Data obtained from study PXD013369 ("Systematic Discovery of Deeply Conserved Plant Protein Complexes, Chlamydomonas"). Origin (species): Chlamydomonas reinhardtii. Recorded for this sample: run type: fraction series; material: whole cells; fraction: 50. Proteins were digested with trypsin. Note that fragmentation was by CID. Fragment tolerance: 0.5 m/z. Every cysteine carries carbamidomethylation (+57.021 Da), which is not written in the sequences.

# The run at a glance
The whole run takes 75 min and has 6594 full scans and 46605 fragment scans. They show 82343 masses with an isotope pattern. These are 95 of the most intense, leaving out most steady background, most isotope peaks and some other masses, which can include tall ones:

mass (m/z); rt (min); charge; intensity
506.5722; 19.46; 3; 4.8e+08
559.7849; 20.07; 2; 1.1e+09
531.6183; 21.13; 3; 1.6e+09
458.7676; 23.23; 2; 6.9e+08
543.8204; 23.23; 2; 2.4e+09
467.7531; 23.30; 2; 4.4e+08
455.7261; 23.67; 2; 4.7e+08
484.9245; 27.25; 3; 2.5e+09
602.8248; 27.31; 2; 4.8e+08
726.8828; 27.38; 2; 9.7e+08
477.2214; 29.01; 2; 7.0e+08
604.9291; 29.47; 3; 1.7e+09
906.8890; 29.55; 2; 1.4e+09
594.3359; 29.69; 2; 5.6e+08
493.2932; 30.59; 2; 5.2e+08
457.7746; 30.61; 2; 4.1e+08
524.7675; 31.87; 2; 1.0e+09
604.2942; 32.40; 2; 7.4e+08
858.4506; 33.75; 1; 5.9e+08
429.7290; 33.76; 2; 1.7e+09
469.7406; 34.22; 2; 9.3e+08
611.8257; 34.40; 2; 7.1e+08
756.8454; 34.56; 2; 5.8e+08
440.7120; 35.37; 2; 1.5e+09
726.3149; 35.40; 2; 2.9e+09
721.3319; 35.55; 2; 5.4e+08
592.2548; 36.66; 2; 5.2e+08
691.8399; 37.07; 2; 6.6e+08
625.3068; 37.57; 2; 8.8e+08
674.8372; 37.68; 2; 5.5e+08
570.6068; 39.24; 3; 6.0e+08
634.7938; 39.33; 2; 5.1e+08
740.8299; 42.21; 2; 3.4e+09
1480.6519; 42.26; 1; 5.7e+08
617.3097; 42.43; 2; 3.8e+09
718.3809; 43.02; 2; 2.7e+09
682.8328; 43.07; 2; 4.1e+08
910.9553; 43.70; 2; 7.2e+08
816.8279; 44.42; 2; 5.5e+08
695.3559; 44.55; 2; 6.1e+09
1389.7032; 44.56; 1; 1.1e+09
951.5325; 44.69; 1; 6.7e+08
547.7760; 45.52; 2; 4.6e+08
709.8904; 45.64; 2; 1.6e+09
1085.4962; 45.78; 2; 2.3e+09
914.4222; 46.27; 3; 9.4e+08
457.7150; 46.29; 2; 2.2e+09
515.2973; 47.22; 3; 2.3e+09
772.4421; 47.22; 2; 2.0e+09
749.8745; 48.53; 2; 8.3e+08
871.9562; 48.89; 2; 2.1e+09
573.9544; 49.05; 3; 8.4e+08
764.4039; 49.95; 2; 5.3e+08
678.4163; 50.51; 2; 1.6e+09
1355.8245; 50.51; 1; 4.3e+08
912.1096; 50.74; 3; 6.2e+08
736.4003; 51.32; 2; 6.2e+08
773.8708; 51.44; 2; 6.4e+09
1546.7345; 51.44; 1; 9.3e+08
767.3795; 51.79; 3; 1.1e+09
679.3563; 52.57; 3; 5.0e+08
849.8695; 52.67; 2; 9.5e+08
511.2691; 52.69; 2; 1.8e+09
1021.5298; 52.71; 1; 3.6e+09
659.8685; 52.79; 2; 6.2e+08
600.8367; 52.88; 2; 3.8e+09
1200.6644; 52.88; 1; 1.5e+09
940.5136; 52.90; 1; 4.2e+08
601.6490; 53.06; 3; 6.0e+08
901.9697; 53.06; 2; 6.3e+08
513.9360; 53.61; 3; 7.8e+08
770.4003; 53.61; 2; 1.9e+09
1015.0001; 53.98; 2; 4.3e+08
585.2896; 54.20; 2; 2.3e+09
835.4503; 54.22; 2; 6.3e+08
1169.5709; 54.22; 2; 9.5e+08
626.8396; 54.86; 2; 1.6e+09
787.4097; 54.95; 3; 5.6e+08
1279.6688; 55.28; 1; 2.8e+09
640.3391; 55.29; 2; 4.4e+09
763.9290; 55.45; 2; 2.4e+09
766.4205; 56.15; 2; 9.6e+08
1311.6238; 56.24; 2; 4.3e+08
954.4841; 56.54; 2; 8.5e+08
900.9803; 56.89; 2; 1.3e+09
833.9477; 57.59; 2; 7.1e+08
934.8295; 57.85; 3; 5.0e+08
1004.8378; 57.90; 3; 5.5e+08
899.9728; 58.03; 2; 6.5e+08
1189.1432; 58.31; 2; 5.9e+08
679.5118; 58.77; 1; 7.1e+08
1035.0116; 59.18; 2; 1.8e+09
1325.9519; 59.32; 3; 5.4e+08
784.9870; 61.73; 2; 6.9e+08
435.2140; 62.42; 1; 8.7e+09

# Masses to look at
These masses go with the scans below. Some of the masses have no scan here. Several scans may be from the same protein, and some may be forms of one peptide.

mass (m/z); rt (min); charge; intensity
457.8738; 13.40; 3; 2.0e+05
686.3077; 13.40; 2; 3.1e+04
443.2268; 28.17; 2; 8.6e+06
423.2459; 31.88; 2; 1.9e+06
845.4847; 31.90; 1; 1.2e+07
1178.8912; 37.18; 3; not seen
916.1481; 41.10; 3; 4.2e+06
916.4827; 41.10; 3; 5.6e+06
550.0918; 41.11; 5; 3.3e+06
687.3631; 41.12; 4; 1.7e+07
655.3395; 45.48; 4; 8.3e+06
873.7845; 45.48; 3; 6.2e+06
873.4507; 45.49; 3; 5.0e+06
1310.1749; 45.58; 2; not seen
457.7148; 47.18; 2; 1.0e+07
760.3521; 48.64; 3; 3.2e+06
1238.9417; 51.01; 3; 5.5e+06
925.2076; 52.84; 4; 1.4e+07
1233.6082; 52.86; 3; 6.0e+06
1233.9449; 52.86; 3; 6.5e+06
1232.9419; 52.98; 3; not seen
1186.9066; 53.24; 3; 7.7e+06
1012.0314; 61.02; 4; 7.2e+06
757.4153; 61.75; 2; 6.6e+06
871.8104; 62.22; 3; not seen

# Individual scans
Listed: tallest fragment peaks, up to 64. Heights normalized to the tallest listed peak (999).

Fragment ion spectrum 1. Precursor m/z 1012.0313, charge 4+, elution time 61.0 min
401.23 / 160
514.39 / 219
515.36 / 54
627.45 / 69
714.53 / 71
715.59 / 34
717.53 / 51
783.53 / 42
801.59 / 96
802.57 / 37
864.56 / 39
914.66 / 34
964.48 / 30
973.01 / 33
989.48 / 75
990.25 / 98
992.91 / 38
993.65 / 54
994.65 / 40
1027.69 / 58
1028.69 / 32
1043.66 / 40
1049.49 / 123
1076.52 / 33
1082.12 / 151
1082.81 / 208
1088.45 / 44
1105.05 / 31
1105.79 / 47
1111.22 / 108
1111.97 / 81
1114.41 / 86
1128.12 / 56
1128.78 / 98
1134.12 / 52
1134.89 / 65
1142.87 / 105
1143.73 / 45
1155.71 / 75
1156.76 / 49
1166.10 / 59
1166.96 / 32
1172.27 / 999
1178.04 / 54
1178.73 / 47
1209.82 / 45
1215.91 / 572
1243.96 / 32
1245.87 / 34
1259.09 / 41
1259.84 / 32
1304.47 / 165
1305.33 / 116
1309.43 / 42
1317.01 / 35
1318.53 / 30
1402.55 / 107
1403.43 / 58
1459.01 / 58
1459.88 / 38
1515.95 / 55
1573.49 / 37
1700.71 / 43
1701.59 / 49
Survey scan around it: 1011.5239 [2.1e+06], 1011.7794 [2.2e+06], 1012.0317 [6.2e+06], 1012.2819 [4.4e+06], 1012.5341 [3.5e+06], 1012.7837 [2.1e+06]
Fragment matches: 401.23 y3 +PER | 514.39 y4 +L | 627.45 y5 +I | 714.53 y6 +S | 801.59 y7 +S | 1128.78 y10 +LDV | 914.66 b9 | 1027.69 b10 +I | 1155.71 b11 +Q | 1114.41 b20++ | 1142.87 b21++ +G | 1304.47 b24++ +PPE | 1402.55 b26++ +PV | 1459.01 b27++ +L | 515.36 y4 M+1 | 715.59 y6 M+1 | 802.57 y7 M+1 | 1028.69 b10 M+1 | 1156.76 b11 M+1
Sequences that fit:
1) VAVPDAMVMIQPQLTAYHFNGPPEPVLLDVSSILPER picked at isotope +1, tentative
2) VAVPDAMVMIQPQLTAYHFN[Deamidated]GPPEPVLLDVSSILPER, speculative
A deamidated peptide is hard to tell from a heavier isotope of the unmodified one.

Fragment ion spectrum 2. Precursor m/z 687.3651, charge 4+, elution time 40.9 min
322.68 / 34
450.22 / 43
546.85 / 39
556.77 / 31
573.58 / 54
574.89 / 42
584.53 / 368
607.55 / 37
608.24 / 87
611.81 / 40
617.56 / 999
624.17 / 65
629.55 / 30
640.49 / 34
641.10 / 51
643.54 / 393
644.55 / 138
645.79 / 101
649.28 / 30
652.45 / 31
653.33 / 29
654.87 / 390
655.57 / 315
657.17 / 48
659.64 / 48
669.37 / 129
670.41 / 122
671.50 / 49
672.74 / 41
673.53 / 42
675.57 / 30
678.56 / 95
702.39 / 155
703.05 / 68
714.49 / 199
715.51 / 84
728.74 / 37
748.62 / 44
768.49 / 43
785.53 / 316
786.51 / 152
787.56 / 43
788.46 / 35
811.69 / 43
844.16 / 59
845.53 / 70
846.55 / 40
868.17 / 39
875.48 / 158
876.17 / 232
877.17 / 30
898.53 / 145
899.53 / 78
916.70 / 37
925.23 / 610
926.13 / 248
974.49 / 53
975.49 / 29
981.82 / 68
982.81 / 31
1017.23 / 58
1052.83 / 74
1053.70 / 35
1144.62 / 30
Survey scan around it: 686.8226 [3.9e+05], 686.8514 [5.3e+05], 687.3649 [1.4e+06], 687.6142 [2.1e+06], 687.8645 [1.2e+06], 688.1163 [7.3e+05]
Fragment matches: 643.54 y6 | 714.49 y7 +A | 785.53 y8 +A | 898.53 y9 +L | 669.37 y19+++ | 629.55 b5 | 617.56 b10++ | 811.69 b14++ | 875.48 b15++ +Q | 925.23 b16++ +V | 981.82 b17++ +L | 654.87 b17+++ | 1017.23 b18++ +A | 678.56 b18+++ | 1052.83 b19++ +A | 768.49 y8-NH3 | 702.39 b12++ or b19+++ | 644.55 y6 M+1 | 715.51 y7 M+1 | 786.51 y8 M+1 | 899.53 y9 M+1
Sequences that fit:
1) KAEYHLQPEHVAFAQVLAAPQAEAK, firm

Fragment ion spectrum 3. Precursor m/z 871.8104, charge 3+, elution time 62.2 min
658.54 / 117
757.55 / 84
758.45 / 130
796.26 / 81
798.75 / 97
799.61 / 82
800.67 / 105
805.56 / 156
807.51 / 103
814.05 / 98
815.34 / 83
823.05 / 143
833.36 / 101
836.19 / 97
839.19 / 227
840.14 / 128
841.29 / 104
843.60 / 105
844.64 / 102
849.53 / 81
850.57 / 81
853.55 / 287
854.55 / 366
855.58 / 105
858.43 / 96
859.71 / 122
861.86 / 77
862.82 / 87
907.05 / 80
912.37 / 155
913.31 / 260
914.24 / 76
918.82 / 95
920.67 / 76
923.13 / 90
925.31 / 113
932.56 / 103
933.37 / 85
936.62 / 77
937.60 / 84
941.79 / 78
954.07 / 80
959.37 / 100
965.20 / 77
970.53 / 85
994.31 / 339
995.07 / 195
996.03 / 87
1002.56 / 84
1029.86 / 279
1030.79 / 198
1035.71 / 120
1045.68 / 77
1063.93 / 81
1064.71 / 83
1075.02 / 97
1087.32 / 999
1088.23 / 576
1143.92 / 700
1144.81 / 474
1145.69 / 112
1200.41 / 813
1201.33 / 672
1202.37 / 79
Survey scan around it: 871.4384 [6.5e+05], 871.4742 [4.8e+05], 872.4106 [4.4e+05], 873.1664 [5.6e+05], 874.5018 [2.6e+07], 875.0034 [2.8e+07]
Fragment matches: 932.56 y8 | 658.54 y11++ +VFH | 757.55 y13++ +VV | 839.19 y14++ +Y | 994.31 y16++ +YF | 1029.86 y17++ +A | 1087.32 y18++ +D | 1143.92 y19++ +L | 1200.41 y20++ +L
Sequences that fit:
1) VLLLDAYFYVVVFHGTTIAQWR picked at isotope +2, fair

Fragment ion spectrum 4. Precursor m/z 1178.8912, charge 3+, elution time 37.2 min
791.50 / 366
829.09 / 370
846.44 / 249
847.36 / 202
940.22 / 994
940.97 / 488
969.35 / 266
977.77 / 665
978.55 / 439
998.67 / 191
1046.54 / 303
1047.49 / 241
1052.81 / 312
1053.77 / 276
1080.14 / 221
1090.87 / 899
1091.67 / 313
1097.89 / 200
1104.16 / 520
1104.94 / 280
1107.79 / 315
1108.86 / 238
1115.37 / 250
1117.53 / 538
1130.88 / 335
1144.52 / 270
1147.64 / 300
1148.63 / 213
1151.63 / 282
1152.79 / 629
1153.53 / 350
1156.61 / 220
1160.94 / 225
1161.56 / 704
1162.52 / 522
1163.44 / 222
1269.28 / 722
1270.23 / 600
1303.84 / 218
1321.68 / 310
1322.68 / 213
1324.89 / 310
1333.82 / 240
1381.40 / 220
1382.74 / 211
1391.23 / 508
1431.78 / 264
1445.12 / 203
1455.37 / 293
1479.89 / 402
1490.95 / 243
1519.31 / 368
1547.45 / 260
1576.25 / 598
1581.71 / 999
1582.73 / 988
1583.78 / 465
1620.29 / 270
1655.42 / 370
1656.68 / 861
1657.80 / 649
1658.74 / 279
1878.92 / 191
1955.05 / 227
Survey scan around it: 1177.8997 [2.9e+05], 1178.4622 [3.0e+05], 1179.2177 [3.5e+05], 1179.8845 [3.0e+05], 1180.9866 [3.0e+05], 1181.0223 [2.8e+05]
Fragment matches: 846.44 y7 | 1046.54 y9 +AE | 1147.64 y10 +T | 1321.68 y12 +SS | 1581.71 y14 +PY | 791.50 y14++ | 1878.92 y17 +PAE | 940.22 y17++ | 1052.81 y20++ +GPA | 1269.28 y25++ | 1547.45 y31++ | 1080.14 y33+++ +SG | 998.67 b11 | 1303.84 b14 +PHA | 1431.78 b16 +GA | 1656.68 b19 +GPA | 829.09 b19++ | 977.77 b22++ +PAE | 1107.79 b24++ +PY | 1445.12 b31++ | 1047.49 y9 M+1 | 1148.63 y10 M+1 | 1322.68 y12 M+1 | 1582.73 y14 M+1 | 1657.80 b19 M+1
Sequences that fit:
1) LLASGGGAQDQPHAGAGPAPAEPYSSTAEAQEDVER, good

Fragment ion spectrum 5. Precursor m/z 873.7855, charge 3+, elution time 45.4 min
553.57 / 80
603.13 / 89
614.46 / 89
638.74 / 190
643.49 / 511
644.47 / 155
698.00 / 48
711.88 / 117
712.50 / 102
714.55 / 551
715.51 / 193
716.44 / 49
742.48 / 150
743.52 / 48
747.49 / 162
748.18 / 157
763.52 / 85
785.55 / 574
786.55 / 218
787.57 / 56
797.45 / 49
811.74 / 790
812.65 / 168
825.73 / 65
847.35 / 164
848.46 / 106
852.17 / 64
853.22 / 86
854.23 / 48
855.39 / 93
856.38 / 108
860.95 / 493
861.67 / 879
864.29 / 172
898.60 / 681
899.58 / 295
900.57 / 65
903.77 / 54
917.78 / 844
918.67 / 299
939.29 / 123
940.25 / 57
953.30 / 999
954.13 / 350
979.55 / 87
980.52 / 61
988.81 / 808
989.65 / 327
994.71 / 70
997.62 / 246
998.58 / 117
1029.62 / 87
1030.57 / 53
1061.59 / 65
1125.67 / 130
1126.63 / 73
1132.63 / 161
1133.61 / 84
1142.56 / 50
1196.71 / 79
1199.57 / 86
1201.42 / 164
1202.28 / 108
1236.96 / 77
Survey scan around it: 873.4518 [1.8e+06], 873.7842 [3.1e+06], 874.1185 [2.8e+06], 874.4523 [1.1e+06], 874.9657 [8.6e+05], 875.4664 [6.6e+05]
Fragment matches: 643.49 y6 | 714.55 y7 +A | 785.55 y8 +A | 898.60 y9 +L | 997.62 y10 +V | 1125.67 y11 +Q | 1196.71 y12 +A | 939.29 y18++ | 614.46 b5 | 742.48 b6 +Q | 553.57 b9++ +PEH | 603.13 b10++ +V | 711.88 b12++ +AF | 747.49 b13++ +A | 811.74 b14++ +Q | 860.95 b15++ +V | 917.78 b16++ +L | 953.30 b17++ +A | 988.81 b18++ +A | 1236.96 b23++ | 852.17 b15-H2O++ | 644.47 y6 M+1 | 715.51 y7 M+1 | 743.52 b6 M+1 | 786.55 y8 M+1 | 899.58 y9 M+1 | 998.58 y10 M+1 | 1126.63 y11 M+1
Sequences that fit:
1) AEYHLQPEHVAFAQVLAAPQAEAK picked at isotope +1, firm

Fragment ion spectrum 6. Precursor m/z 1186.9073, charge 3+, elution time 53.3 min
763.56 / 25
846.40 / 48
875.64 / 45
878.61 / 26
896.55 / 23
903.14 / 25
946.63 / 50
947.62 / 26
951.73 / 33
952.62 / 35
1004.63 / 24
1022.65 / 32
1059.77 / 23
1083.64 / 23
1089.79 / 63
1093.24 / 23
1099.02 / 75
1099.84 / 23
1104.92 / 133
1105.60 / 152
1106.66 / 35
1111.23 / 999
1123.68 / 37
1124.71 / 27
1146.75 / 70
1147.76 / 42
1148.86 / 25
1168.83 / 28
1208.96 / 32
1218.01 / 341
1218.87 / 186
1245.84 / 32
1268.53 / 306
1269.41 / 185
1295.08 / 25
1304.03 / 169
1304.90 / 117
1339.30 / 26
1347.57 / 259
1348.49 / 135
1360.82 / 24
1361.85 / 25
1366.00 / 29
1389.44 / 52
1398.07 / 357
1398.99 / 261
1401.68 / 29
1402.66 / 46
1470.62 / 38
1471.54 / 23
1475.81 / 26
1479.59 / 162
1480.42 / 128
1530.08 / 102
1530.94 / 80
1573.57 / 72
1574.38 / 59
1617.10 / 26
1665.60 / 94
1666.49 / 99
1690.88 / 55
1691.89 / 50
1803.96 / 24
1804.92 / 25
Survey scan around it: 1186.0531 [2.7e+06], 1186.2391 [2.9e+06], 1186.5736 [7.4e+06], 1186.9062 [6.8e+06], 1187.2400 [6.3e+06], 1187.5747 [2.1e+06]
Fragment matches: 875.64 y7 | 946.63 y8 +A | 1059.77 y9 +L | 1146.75 y10 +S | 1245.84 y11 +V | 1360.82 y12 +D | 1475.81 y13 +D | 903.14 y16++ +IN[Deamidated]T | 952.62 y17++ +V | 1218.01 y22++ | 1268.53 y23++ +T | 1304.03 y24++ +A | 1347.57 y25++ +S | 1398.07 y26++ +T | 1479.59 y27++ +Y | 1530.08 y28++ +T | 1665.60 y31++ +PSS | 1111.23 y31+++ | 1022.65 b10 | 1123.68 b11 +T | 1104.92 y31-H2O+++ | 1105.60 b11-H2O | 947.62 y8 M+1 | 1106.66 b11-H2O M+1 | 1124.71 b11 M+1 | 1147.76 y10 M+1 | 1361.85 y12 M+1
Sequences that fit:
1) LNPSSTYTSATPM[Oxidation]SAEVIN[Deamidated]TDDVSLATFTEHLK picked at isotope +1, good

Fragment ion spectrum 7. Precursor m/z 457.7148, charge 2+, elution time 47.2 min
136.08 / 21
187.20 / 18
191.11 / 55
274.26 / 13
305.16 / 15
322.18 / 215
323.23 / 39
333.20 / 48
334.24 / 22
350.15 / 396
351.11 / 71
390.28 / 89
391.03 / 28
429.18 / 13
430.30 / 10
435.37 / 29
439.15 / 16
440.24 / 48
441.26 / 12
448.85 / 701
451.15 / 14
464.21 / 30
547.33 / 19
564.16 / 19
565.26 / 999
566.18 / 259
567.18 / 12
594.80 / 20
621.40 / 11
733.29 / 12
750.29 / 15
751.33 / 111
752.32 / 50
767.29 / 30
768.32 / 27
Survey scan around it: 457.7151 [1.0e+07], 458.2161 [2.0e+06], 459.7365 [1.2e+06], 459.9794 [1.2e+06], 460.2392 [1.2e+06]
Fragment matches: nothing assigned
Sequences that fit: unknown

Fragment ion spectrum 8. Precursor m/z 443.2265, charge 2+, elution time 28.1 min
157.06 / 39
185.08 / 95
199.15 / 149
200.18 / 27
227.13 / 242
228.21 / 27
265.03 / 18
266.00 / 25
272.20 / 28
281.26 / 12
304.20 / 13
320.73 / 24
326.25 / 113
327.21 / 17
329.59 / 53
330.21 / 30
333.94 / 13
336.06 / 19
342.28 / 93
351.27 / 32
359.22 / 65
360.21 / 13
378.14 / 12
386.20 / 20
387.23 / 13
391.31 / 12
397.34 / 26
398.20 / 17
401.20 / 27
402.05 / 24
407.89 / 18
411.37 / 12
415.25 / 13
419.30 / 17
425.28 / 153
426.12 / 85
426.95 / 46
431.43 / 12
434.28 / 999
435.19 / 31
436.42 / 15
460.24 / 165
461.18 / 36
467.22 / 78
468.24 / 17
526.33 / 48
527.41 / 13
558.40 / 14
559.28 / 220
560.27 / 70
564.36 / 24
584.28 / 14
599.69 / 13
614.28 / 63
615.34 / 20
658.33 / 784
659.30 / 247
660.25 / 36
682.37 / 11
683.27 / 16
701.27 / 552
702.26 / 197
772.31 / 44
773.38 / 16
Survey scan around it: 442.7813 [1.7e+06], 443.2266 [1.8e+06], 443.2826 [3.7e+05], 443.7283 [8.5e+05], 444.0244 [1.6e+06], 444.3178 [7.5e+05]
Fragment matches: nothing assigned
Sequences that fit: unidentified

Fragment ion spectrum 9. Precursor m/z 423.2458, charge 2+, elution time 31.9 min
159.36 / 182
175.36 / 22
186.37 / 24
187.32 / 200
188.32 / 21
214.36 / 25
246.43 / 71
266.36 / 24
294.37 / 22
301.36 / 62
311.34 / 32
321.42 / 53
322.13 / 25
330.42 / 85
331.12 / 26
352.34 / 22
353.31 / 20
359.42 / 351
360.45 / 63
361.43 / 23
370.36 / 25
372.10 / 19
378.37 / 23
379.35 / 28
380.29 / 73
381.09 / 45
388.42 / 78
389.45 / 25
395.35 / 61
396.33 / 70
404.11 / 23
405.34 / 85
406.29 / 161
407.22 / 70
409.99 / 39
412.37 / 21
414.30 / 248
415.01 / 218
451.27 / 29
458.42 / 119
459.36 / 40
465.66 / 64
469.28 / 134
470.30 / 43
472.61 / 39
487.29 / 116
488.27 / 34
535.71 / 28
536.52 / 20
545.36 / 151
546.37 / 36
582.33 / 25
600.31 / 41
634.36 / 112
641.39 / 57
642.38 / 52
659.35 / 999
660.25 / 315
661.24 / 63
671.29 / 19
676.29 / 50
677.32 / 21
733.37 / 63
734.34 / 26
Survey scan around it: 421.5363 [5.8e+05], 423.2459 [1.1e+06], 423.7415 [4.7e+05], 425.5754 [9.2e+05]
Fragment matches: 175.36 y1 +R | 359.42 y3 +LA | 472.61 y4 +L | 159.36 b2 +SA | 487.29 b5 +SQL | 469.28 b5-H2O | 414.30 parent-H2O++ | 360.45 y3 M+1 | 488.27 b5 M+1
Sequences that fit:
1) SASQLLAR, fair

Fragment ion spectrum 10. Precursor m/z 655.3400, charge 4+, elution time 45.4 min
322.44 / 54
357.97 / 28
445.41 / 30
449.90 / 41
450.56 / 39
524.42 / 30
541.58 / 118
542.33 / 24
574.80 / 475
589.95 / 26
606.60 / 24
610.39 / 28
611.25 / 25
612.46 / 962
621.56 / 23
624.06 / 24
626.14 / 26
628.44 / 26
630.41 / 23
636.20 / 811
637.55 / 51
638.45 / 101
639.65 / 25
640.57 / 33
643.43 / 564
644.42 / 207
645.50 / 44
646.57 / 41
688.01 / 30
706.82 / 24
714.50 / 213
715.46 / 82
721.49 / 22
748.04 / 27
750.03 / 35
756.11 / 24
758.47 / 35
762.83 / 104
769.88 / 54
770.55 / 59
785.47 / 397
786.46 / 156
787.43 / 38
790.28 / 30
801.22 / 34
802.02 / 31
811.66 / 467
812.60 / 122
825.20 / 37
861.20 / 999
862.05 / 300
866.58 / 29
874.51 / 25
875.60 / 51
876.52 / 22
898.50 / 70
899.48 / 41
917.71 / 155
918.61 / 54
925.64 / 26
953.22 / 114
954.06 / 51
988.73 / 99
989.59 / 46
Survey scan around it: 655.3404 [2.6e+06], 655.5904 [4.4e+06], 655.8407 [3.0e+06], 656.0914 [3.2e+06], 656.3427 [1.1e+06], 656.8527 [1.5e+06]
Against scan 2, this peptide measures about 128.10 Da lighter. Shared peaks include that scan's y6, y7, y8 and y9. Moved by the same mass, divided by the ion's charge: scan 2's b15++ to 811.66 (b14++ here), b16++ to 861.20 (b15++ here), b17++ to 917.71 (b16++ here), b17+++ to 612.46 (b16+++ here), b18++ to 953.22 (b17++ here).
Fragment matches: 643.43 y6 | 714.50 y7 +A | 785.47 y8 +A | 898.50 y9 +L | 638.45 b11++ | 811.66 b14++ +FAQ | 541.58 b14+++ | 861.20 b15++ +V | 917.71 b16++ +L | 612.46 b16+++ | 953.22 b17++ +A | 988.73 b18++ +A | 644.42 y6 M+1 | 715.46 y7 M+1 | 786.46 y8 M+1 | 899.48 y9 M+1
Sequences that fit:
1) AEYHLQPEHVAFAQVLAAPQAEAK, good

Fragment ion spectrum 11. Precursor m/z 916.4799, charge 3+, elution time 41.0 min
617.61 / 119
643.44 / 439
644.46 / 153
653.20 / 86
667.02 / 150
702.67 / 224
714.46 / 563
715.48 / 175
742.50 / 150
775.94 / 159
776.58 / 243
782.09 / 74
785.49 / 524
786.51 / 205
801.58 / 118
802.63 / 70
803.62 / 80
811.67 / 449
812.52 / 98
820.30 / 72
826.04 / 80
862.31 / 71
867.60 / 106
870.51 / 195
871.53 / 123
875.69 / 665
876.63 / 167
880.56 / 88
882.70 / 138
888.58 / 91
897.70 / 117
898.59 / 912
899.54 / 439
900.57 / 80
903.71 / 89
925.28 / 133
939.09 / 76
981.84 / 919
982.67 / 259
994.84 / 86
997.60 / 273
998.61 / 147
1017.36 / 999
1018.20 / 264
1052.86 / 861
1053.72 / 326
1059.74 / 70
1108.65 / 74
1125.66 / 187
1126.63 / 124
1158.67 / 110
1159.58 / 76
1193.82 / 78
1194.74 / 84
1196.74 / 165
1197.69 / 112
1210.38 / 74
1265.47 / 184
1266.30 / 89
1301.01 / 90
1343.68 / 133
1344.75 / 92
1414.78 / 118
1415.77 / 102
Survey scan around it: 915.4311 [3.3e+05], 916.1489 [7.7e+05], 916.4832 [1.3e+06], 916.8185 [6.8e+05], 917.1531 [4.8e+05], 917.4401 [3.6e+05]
Fragment matches: 643.44 y6 | 714.46 y7 +A | 785.49 y8 +A | 898.59 y9 +L | 997.60 y10 +V | 1125.66 y11 +Q | 1196.74 y12 +A | 1343.68 y13 +F | 1414.78 y14 +A | 826.04 y16++ +HV | 939.09 y18++ +PE | 1059.74 y20++ +LQ | 742.50 b6 | 870.51 b7 +Q | 617.61 b10++ +PEH | 667.02 b11++ +V | 702.67 b12++ +A | 775.94 b13++ +F | 811.67 b14++ +A | 875.69 b15++ +Q | 925.28 b16++ +V | 981.84 b17++ +L | 1017.36 b18++ +A | 1052.86 b19++ +A | 880.56 y9-H2O | 1108.65 y11-NH3 | 1265.47 b23++ or y23-H2O++ | 1301.01 b24++ or y24-H2O++ | 644.46 y6 M+1 | 715.48 y7 M+1 | 786.51 y8 M+1 | 871.53 b7 M+1 | 899.54 y9 M+1 | 998.61 y10 M+1 | 1126.63 y11 M+1 | 1197.69 y12 M+1 | 1344.75 y13 M+1 | 1415.77 y14 M+1
Sequences that fit:
1) KAEYHLQPEHVAFAQVLAAPQAEAK picked at isotope +1, tentative
2) KAEYHLQ[Deamidated]PEHVAFAQVLAAPQAEAK, speculative

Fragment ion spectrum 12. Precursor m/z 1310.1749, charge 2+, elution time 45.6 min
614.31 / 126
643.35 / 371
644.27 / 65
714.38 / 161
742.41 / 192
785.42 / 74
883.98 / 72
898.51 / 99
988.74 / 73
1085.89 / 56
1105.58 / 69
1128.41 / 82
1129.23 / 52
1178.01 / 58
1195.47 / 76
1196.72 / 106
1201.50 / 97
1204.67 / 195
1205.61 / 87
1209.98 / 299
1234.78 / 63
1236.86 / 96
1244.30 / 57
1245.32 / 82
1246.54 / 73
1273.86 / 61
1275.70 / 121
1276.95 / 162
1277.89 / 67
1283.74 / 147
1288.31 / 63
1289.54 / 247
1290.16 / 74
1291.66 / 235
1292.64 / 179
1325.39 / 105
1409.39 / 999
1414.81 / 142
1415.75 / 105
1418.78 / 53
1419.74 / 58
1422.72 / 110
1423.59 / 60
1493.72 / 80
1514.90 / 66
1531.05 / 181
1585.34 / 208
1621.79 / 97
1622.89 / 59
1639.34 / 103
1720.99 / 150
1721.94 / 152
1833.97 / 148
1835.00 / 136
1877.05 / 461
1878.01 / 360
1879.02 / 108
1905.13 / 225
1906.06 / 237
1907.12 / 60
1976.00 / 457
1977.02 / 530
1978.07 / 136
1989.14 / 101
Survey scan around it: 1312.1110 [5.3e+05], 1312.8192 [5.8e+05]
Fragment matches: 643.35 y6 | 714.38 y7 +A | 785.42 y8 +A | 898.51 y9 +L | 1196.72 y12 +AQV | 1414.81 y14 +AF | 1877.05 y18 | 1128.41 y21++ +HLQ | 1209.98 y22++ +Y | 614.31 b5 | 742.41 b6 +Q | 1105.58 b9 +PEH | 1204.67 b10 +V | 1275.70 b11 +A | 1422.72 b12 +F | 1493.72 b13 +A | 1621.79 b14 +Q | 1720.99 b15 +V | 1833.97 b16 +L | 1905.13 b17 +A | 1976.00 b18 +A | 988.74 b18++ | 1236.86 b23++ | 644.27 y6 M+1 | 1205.61 b10 M+1 | 1415.75 y14 M+1 | 1423.59 b12 M+1 | 1622.89 b14 M+1 | 1721.94 b15 M+1 | 1835.00 b16 M+1 | 1878.01 y18 M+1 | 1906.06 b17 M+1 | 1977.02 b18 M+1
Sequences that fit:
1) AEYHLQPEHVAFAQVLAAPQAEAK picked at isotope +1, firm

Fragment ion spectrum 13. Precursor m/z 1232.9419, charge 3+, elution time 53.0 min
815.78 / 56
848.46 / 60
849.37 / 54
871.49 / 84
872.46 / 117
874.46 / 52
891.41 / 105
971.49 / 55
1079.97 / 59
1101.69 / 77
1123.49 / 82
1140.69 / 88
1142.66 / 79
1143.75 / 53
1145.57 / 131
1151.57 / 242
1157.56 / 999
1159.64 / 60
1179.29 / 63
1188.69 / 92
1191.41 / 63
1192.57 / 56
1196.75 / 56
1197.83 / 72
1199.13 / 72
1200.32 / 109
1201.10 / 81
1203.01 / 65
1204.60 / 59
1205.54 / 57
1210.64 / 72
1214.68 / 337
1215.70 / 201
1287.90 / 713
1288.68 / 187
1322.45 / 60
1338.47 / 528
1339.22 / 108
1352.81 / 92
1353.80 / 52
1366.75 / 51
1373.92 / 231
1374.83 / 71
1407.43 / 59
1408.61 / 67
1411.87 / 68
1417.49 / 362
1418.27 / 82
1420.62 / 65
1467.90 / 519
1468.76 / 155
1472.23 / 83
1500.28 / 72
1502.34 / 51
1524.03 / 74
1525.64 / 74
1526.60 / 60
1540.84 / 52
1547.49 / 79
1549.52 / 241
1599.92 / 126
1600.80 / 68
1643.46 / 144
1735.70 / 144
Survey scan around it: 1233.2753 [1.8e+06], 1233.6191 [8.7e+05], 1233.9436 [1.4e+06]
Fragment matches: 1287.90 y23++ | 1338.47 y24++ +T | 1373.92 y25++ +A | 1417.49 y26++ +S | 1467.90 y27++ +T | 1549.52 y28++ +Y | 1599.92 y29++ +T | 1643.46 y30++ +S | 1735.70 y32++ +PS | 1157.56 y32+++ | 1123.49 b11 | 1420.62 b14-H2O
Sequences that fit:
1) LNPSSTYTSATPMSAEVINTDDVSLATFTEHLKR, good

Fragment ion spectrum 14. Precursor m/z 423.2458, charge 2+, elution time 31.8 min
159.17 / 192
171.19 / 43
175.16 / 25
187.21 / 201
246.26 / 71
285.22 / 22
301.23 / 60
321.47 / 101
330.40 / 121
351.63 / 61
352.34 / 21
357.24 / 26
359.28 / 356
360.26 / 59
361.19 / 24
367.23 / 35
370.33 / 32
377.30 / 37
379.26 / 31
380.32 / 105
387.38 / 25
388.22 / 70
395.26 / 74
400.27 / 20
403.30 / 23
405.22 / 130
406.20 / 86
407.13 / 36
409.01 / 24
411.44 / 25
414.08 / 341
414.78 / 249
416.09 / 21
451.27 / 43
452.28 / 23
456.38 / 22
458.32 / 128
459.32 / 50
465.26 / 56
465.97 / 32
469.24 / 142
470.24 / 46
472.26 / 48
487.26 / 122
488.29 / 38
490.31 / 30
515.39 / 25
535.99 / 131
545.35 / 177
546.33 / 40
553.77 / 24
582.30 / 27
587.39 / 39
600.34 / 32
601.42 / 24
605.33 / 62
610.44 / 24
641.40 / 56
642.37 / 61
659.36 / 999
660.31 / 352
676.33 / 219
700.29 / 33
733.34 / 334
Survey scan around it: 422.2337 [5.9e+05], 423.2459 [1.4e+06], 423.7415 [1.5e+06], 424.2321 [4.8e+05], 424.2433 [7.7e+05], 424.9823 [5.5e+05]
Fragment matches: 175.16 y1 +R | 359.28 y3 +LA | 159.17 b2 +SA | 487.26 b5 +SQL | 357.24 b4-NH3 | 469.24 b5-H2O | 414.08 parent-H2O++ | 360.26 y3 M+1 | 488.29 b5 M+1
Sequences that fit:
1) SASQLLAR, good

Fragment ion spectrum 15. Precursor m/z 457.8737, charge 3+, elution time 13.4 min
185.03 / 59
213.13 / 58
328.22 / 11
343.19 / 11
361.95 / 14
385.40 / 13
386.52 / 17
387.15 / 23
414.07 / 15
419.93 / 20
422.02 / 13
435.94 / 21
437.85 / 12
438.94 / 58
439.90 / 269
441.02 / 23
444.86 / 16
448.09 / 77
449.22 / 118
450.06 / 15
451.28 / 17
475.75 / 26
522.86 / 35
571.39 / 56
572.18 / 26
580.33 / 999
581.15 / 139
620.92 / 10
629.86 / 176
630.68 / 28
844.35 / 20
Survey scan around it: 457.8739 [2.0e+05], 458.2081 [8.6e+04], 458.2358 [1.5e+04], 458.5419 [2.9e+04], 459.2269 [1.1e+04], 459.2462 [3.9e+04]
Fragment matches: 522.86 y9++ | 580.33 y10++ +D | 629.86 y11++ +V | 213.13 b2 +IV | 571.39 y10-H2O++ | 185.03 a2
Sequences that fit:
1) IVDCDHNGSQAR, good

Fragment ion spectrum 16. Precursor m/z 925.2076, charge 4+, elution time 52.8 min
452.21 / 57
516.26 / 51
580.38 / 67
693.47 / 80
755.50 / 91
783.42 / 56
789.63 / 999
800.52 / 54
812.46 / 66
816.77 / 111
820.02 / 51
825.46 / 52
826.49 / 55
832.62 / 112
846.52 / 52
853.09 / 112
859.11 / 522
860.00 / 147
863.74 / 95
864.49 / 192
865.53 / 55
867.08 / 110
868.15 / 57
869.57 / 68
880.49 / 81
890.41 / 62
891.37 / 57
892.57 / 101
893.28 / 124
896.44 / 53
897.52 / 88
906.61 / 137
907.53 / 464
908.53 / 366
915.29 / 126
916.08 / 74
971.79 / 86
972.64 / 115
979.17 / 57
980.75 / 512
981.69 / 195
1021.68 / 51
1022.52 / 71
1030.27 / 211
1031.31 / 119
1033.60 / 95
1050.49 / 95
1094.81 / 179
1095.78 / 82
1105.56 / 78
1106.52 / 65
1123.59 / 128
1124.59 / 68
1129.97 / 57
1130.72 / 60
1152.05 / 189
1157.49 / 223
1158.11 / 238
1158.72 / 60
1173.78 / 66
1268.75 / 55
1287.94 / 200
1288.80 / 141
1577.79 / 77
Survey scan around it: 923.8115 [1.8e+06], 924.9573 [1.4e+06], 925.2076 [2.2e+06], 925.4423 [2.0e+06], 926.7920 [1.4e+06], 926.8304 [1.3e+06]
Fragment matches: 783.42 y6 | 516.26 y8++ +TF | 816.77 y14++ | 867.08 y15++ +T | 980.75 y17++ +IN | 1030.27 y18++ +V | 1094.81 y19++ +E | 1173.78 y21++ +SA | 1287.94 y23++ +PM | 859.11 y23+++ | 892.57 y24+++ +T | 979.17 y27+++ +TSA | 1157.49 y32+++ | 864.49 b8 | 1022.52 b10 +SA | 1123.59 b11 +T | 755.50 b15++ | 869.57 b17++ +EV | 971.79 y17-H2O++ | 846.52 b8-H2O | 1105.56 b11-H2O | 1033.60 b20++ or y28+++ | 865.53 b8 M+1 | 1124.59 b11 M+1
Sequences that fit:
1) LNPSSTYTSATPMSAEVINTDDVSLATFTEHLKR picked at isotope +1, firm

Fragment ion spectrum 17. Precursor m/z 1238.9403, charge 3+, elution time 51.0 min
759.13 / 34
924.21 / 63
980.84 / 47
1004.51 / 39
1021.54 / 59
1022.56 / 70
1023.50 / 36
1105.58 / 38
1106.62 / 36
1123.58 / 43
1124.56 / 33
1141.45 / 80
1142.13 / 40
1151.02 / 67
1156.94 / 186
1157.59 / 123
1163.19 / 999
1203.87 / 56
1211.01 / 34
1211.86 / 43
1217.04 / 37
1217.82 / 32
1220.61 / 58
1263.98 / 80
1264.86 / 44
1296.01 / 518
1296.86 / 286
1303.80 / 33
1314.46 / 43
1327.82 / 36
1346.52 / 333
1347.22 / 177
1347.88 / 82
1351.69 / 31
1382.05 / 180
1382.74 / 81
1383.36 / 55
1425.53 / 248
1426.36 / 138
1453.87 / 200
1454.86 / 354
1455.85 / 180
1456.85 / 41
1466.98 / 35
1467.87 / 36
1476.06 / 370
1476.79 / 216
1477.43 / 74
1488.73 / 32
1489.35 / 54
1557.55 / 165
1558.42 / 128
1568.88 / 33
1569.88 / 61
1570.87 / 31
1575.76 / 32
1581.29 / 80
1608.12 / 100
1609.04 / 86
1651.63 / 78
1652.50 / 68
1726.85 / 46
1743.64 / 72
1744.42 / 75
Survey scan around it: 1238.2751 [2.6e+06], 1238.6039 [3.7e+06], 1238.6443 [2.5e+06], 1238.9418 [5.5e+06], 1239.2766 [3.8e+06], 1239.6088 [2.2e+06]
Fragment matches: 1296.01 y23++ | 1346.52 y24++ +T | 1382.05 y25++ +A | 1425.53 y26++ +S | 1476.06 y27++ +T | 1557.55 y28++ +Y | 1608.12 y29++ +T | 1163.19 y32+++ +PSS | 1022.56 b10 | 1123.58 b11 +T | 1220.61 b12 +P | 1454.86 b14 +M[Oxidation]S | 1156.94 b22++ | 1581.29 b30++ | 1004.51 b10-H2O | 1105.58 b11-H2O | 1023.50 b10 M+1 | 1124.56 b11 M+1 | 1455.85 b14 M+1
Sequences that fit:
1) LNPSSTYTSATPM[Oxidation]SAEVIN[Deamidated]TDDVSLATFTEHLKR picked at isotope +1, tentative
2) LNPSSTYTSATPM[Oxidation]SAEVINTDDVSLATFTEHLKR picked at isotope +2, speculative
A deamidated peptide is hard to tell from a heavier isotope of the unmodified one.

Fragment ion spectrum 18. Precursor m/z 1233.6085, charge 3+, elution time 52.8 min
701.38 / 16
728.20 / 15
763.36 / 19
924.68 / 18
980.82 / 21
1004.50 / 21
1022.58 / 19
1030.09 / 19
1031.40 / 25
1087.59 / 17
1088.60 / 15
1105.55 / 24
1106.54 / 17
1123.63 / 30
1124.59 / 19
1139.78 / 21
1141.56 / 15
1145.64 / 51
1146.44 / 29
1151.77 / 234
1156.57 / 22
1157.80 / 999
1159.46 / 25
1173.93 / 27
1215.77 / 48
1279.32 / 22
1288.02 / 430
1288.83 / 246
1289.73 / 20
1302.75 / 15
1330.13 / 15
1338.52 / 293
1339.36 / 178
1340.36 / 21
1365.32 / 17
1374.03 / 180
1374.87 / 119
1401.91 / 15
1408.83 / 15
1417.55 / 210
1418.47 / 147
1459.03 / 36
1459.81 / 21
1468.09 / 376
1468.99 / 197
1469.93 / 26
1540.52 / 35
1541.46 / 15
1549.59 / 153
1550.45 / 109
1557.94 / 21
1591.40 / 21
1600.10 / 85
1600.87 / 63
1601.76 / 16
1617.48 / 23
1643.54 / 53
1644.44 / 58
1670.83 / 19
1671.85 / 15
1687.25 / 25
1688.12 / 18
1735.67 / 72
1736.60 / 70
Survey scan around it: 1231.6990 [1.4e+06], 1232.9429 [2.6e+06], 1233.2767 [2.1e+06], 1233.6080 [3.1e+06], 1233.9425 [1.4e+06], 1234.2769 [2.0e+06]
Fragment matches: 1031.40 y8 | 1215.77 y10 +LA | 1288.02 y23++ | 1338.52 y24++ +T | 1374.03 y25++ +A | 1417.55 y26++ +S | 1468.09 y27++ +T | 1549.59 y28++ +Y | 1600.10 y29++ +T | 1687.25 y31++ +SS | 1157.80 y32+++ +P | 1123.63 b11 | 1279.32 y23-H2O++ | 1591.40 y29-H2O++ | 1151.77 y32-H2O+++ | 1004.50 b10-H2O | 1105.55 b11-H2O | 1106.54 b11-H2O M+1 | 1124.59 b11 M+1
Sequences that fit:
1) LNPSSTYTSATPMSAEVIN[Deamidated]TDDVSLATFTEHLKR picked at isotope +1, fair
2) LNPSSTYTSATPMSAEVINTDDVSLATFTEHLKR picked at isotope +2, speculative
A deamidated peptide is hard to tell from a heavier isotope of the unmodified one.

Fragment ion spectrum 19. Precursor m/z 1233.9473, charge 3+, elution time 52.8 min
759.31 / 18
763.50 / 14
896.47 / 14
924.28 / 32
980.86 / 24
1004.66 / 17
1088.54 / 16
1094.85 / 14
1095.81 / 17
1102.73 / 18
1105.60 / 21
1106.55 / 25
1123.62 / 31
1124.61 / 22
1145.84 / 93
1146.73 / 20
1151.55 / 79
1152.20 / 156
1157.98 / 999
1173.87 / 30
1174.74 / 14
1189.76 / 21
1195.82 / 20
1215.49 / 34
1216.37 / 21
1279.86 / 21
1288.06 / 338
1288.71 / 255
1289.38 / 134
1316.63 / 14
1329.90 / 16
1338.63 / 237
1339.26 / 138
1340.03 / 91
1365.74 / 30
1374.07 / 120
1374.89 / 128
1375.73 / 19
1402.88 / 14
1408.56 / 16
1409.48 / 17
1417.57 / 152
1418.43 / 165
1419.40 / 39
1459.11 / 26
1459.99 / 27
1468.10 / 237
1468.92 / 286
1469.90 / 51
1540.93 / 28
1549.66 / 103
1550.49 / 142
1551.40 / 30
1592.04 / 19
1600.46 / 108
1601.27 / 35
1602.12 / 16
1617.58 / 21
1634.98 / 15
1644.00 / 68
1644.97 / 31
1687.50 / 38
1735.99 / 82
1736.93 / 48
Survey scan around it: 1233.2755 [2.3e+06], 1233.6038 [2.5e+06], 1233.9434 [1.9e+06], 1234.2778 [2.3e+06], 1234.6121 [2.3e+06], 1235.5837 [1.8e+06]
Fragment matches: 1215.49 y10 | 980.86 y17++ | 1288.06 y23++ | 1338.63 y24++ +T | 1374.07 y25++ +A | 1417.57 y26++ +S | 1468.10 y27++ +T | 1549.66 y28++ +Y | 1600.46 y29++ +T | 1644.00 y30++ +S | 1687.50 y31++ +S | 1735.99 y32++ +P | 1157.98 y32+++ | 1123.62 b11 | 1540.93 y28-H2O++ | 1105.60 b11-H2O | 1106.55 b11-NH3 | 1124.61 b11 M+1 | 1216.37 y10 M+1
Sequences that fit:
1) LNPSSTYTSATPMSAEVIN[Deamidated]TDDVSLATFTEHLKR picked at isotope +2, good

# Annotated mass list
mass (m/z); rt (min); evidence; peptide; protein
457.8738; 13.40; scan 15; IVDCDHNGSQAR; Protein transport protein SEC23 (A8JH39)
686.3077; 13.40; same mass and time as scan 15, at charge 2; IVDCDHNGSQAR; Protein transport protein SEC23 (A8JH39)
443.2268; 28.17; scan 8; unassigned; -
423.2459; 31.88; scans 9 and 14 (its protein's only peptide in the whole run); SASQLLAR; Uncharacterized protein (A8J2Z3) (rests on one peptide)
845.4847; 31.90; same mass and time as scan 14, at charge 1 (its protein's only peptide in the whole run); SASQLLAR; Uncharacterized protein (A8J2Z3) (rests on one peptide)
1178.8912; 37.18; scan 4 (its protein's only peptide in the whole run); LLASGGGAQDQPHAGAGPAPAEPYSSTAEAQEDVER; Uncharacterized protein (A0A2K3CS42) (rests on one peptide)
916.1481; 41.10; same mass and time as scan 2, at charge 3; KAEYHLQPEHVAFAQVLAAPQAEAK; Protein transport protein SEC23 (A8JH39)
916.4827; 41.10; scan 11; KAEYHLQPEHVAFAQVLAAPQAEAK picked at isotope +1 (modification uncertain); Protein transport protein SEC23 (A8JH39)
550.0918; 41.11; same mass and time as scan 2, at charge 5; KAEYHLQPEHVAFAQVLAAPQAEAK; Protein transport protein SEC23 (A8JH39)
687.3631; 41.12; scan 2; KAEYHLQPEHVAFAQVLAAPQAEAK; Protein transport protein SEC23 (A8JH39)
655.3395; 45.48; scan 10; AEYHLQPEHVAFAQVLAAPQAEAK; Protein transport protein SEC23 (A8JH39)
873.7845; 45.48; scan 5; AEYHLQPEHVAFAQVLAAPQAEAK picked at isotope +1; Protein transport protein SEC23 (A8JH39)
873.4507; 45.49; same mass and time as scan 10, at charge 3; AEYHLQPEHVAFAQVLAAPQAEAK; Protein transport protein SEC23 (A8JH39)
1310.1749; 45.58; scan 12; AEYHLQPEHVAFAQVLAAPQAEAK picked at isotope +1; Protein transport protein SEC23 (A8JH39)
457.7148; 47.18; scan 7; unassigned; -
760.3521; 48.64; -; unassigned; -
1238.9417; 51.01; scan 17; LNPSSTYTSATPM[Oxidation]SAEVIN[Deamidated]TDDVSLATFTEHLKR picked at isotope +1 (uncertain); Protein transport protein SEC23 (A8JH39)
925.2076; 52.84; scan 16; LNPSSTYTSATPMSAEVINTDDVSLATFTEHLKR picked at isotope +1; Protein transport protein SEC23 (A8JH39)
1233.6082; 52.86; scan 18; LNPSSTYTSATPMSAEVIN[Deamidated]TDDVSLATFTEHLKR picked at isotope +1 (uncertain); Protein transport protein SEC23 (A8JH39)
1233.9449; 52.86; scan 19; LNPSSTYTSATPMSAEVIN[Deamidated]TDDVSLATFTEHLKR picked at isotope +2; Protein transport protein SEC23 (A8JH39)
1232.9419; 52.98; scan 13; LNPSSTYTSATPMSAEVINTDDVSLATFTEHLKR; Protein transport protein SEC23 (A8JH39)
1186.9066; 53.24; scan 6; LNPSSTYTSATPM[Oxidation]SAEVIN[Deamidated]TDDVSLATFTEHLK picked at isotope +1; Protein transport protein SEC23 (A8JH39)
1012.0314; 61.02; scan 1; VAVPDAMVMIQPQLTAYHFNGPPEPVLLDVSSILPER picked at isotope +1 (uncertain); Protein transport protein SEC23 (A8JH39)
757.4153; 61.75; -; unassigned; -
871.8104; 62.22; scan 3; VLLLDAYFYVVVFHGTTIAQWR picked at isotope +2 (uncertain); Protein transport protein SEC23 (A8JH39), if the peptide is right

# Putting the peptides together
- Scans 1, 2, 5, 6, 10, 11, 12, 13, 15, 16, 17, 18 and 19: 6 peptides of Protein transport protein SEC23 (CHLRE_03g180850v5, A8JH39). These scans cover residues 612-648, 671-695, 707-718 and 724-757 of its 762 residues. Scan 3 may belong here too.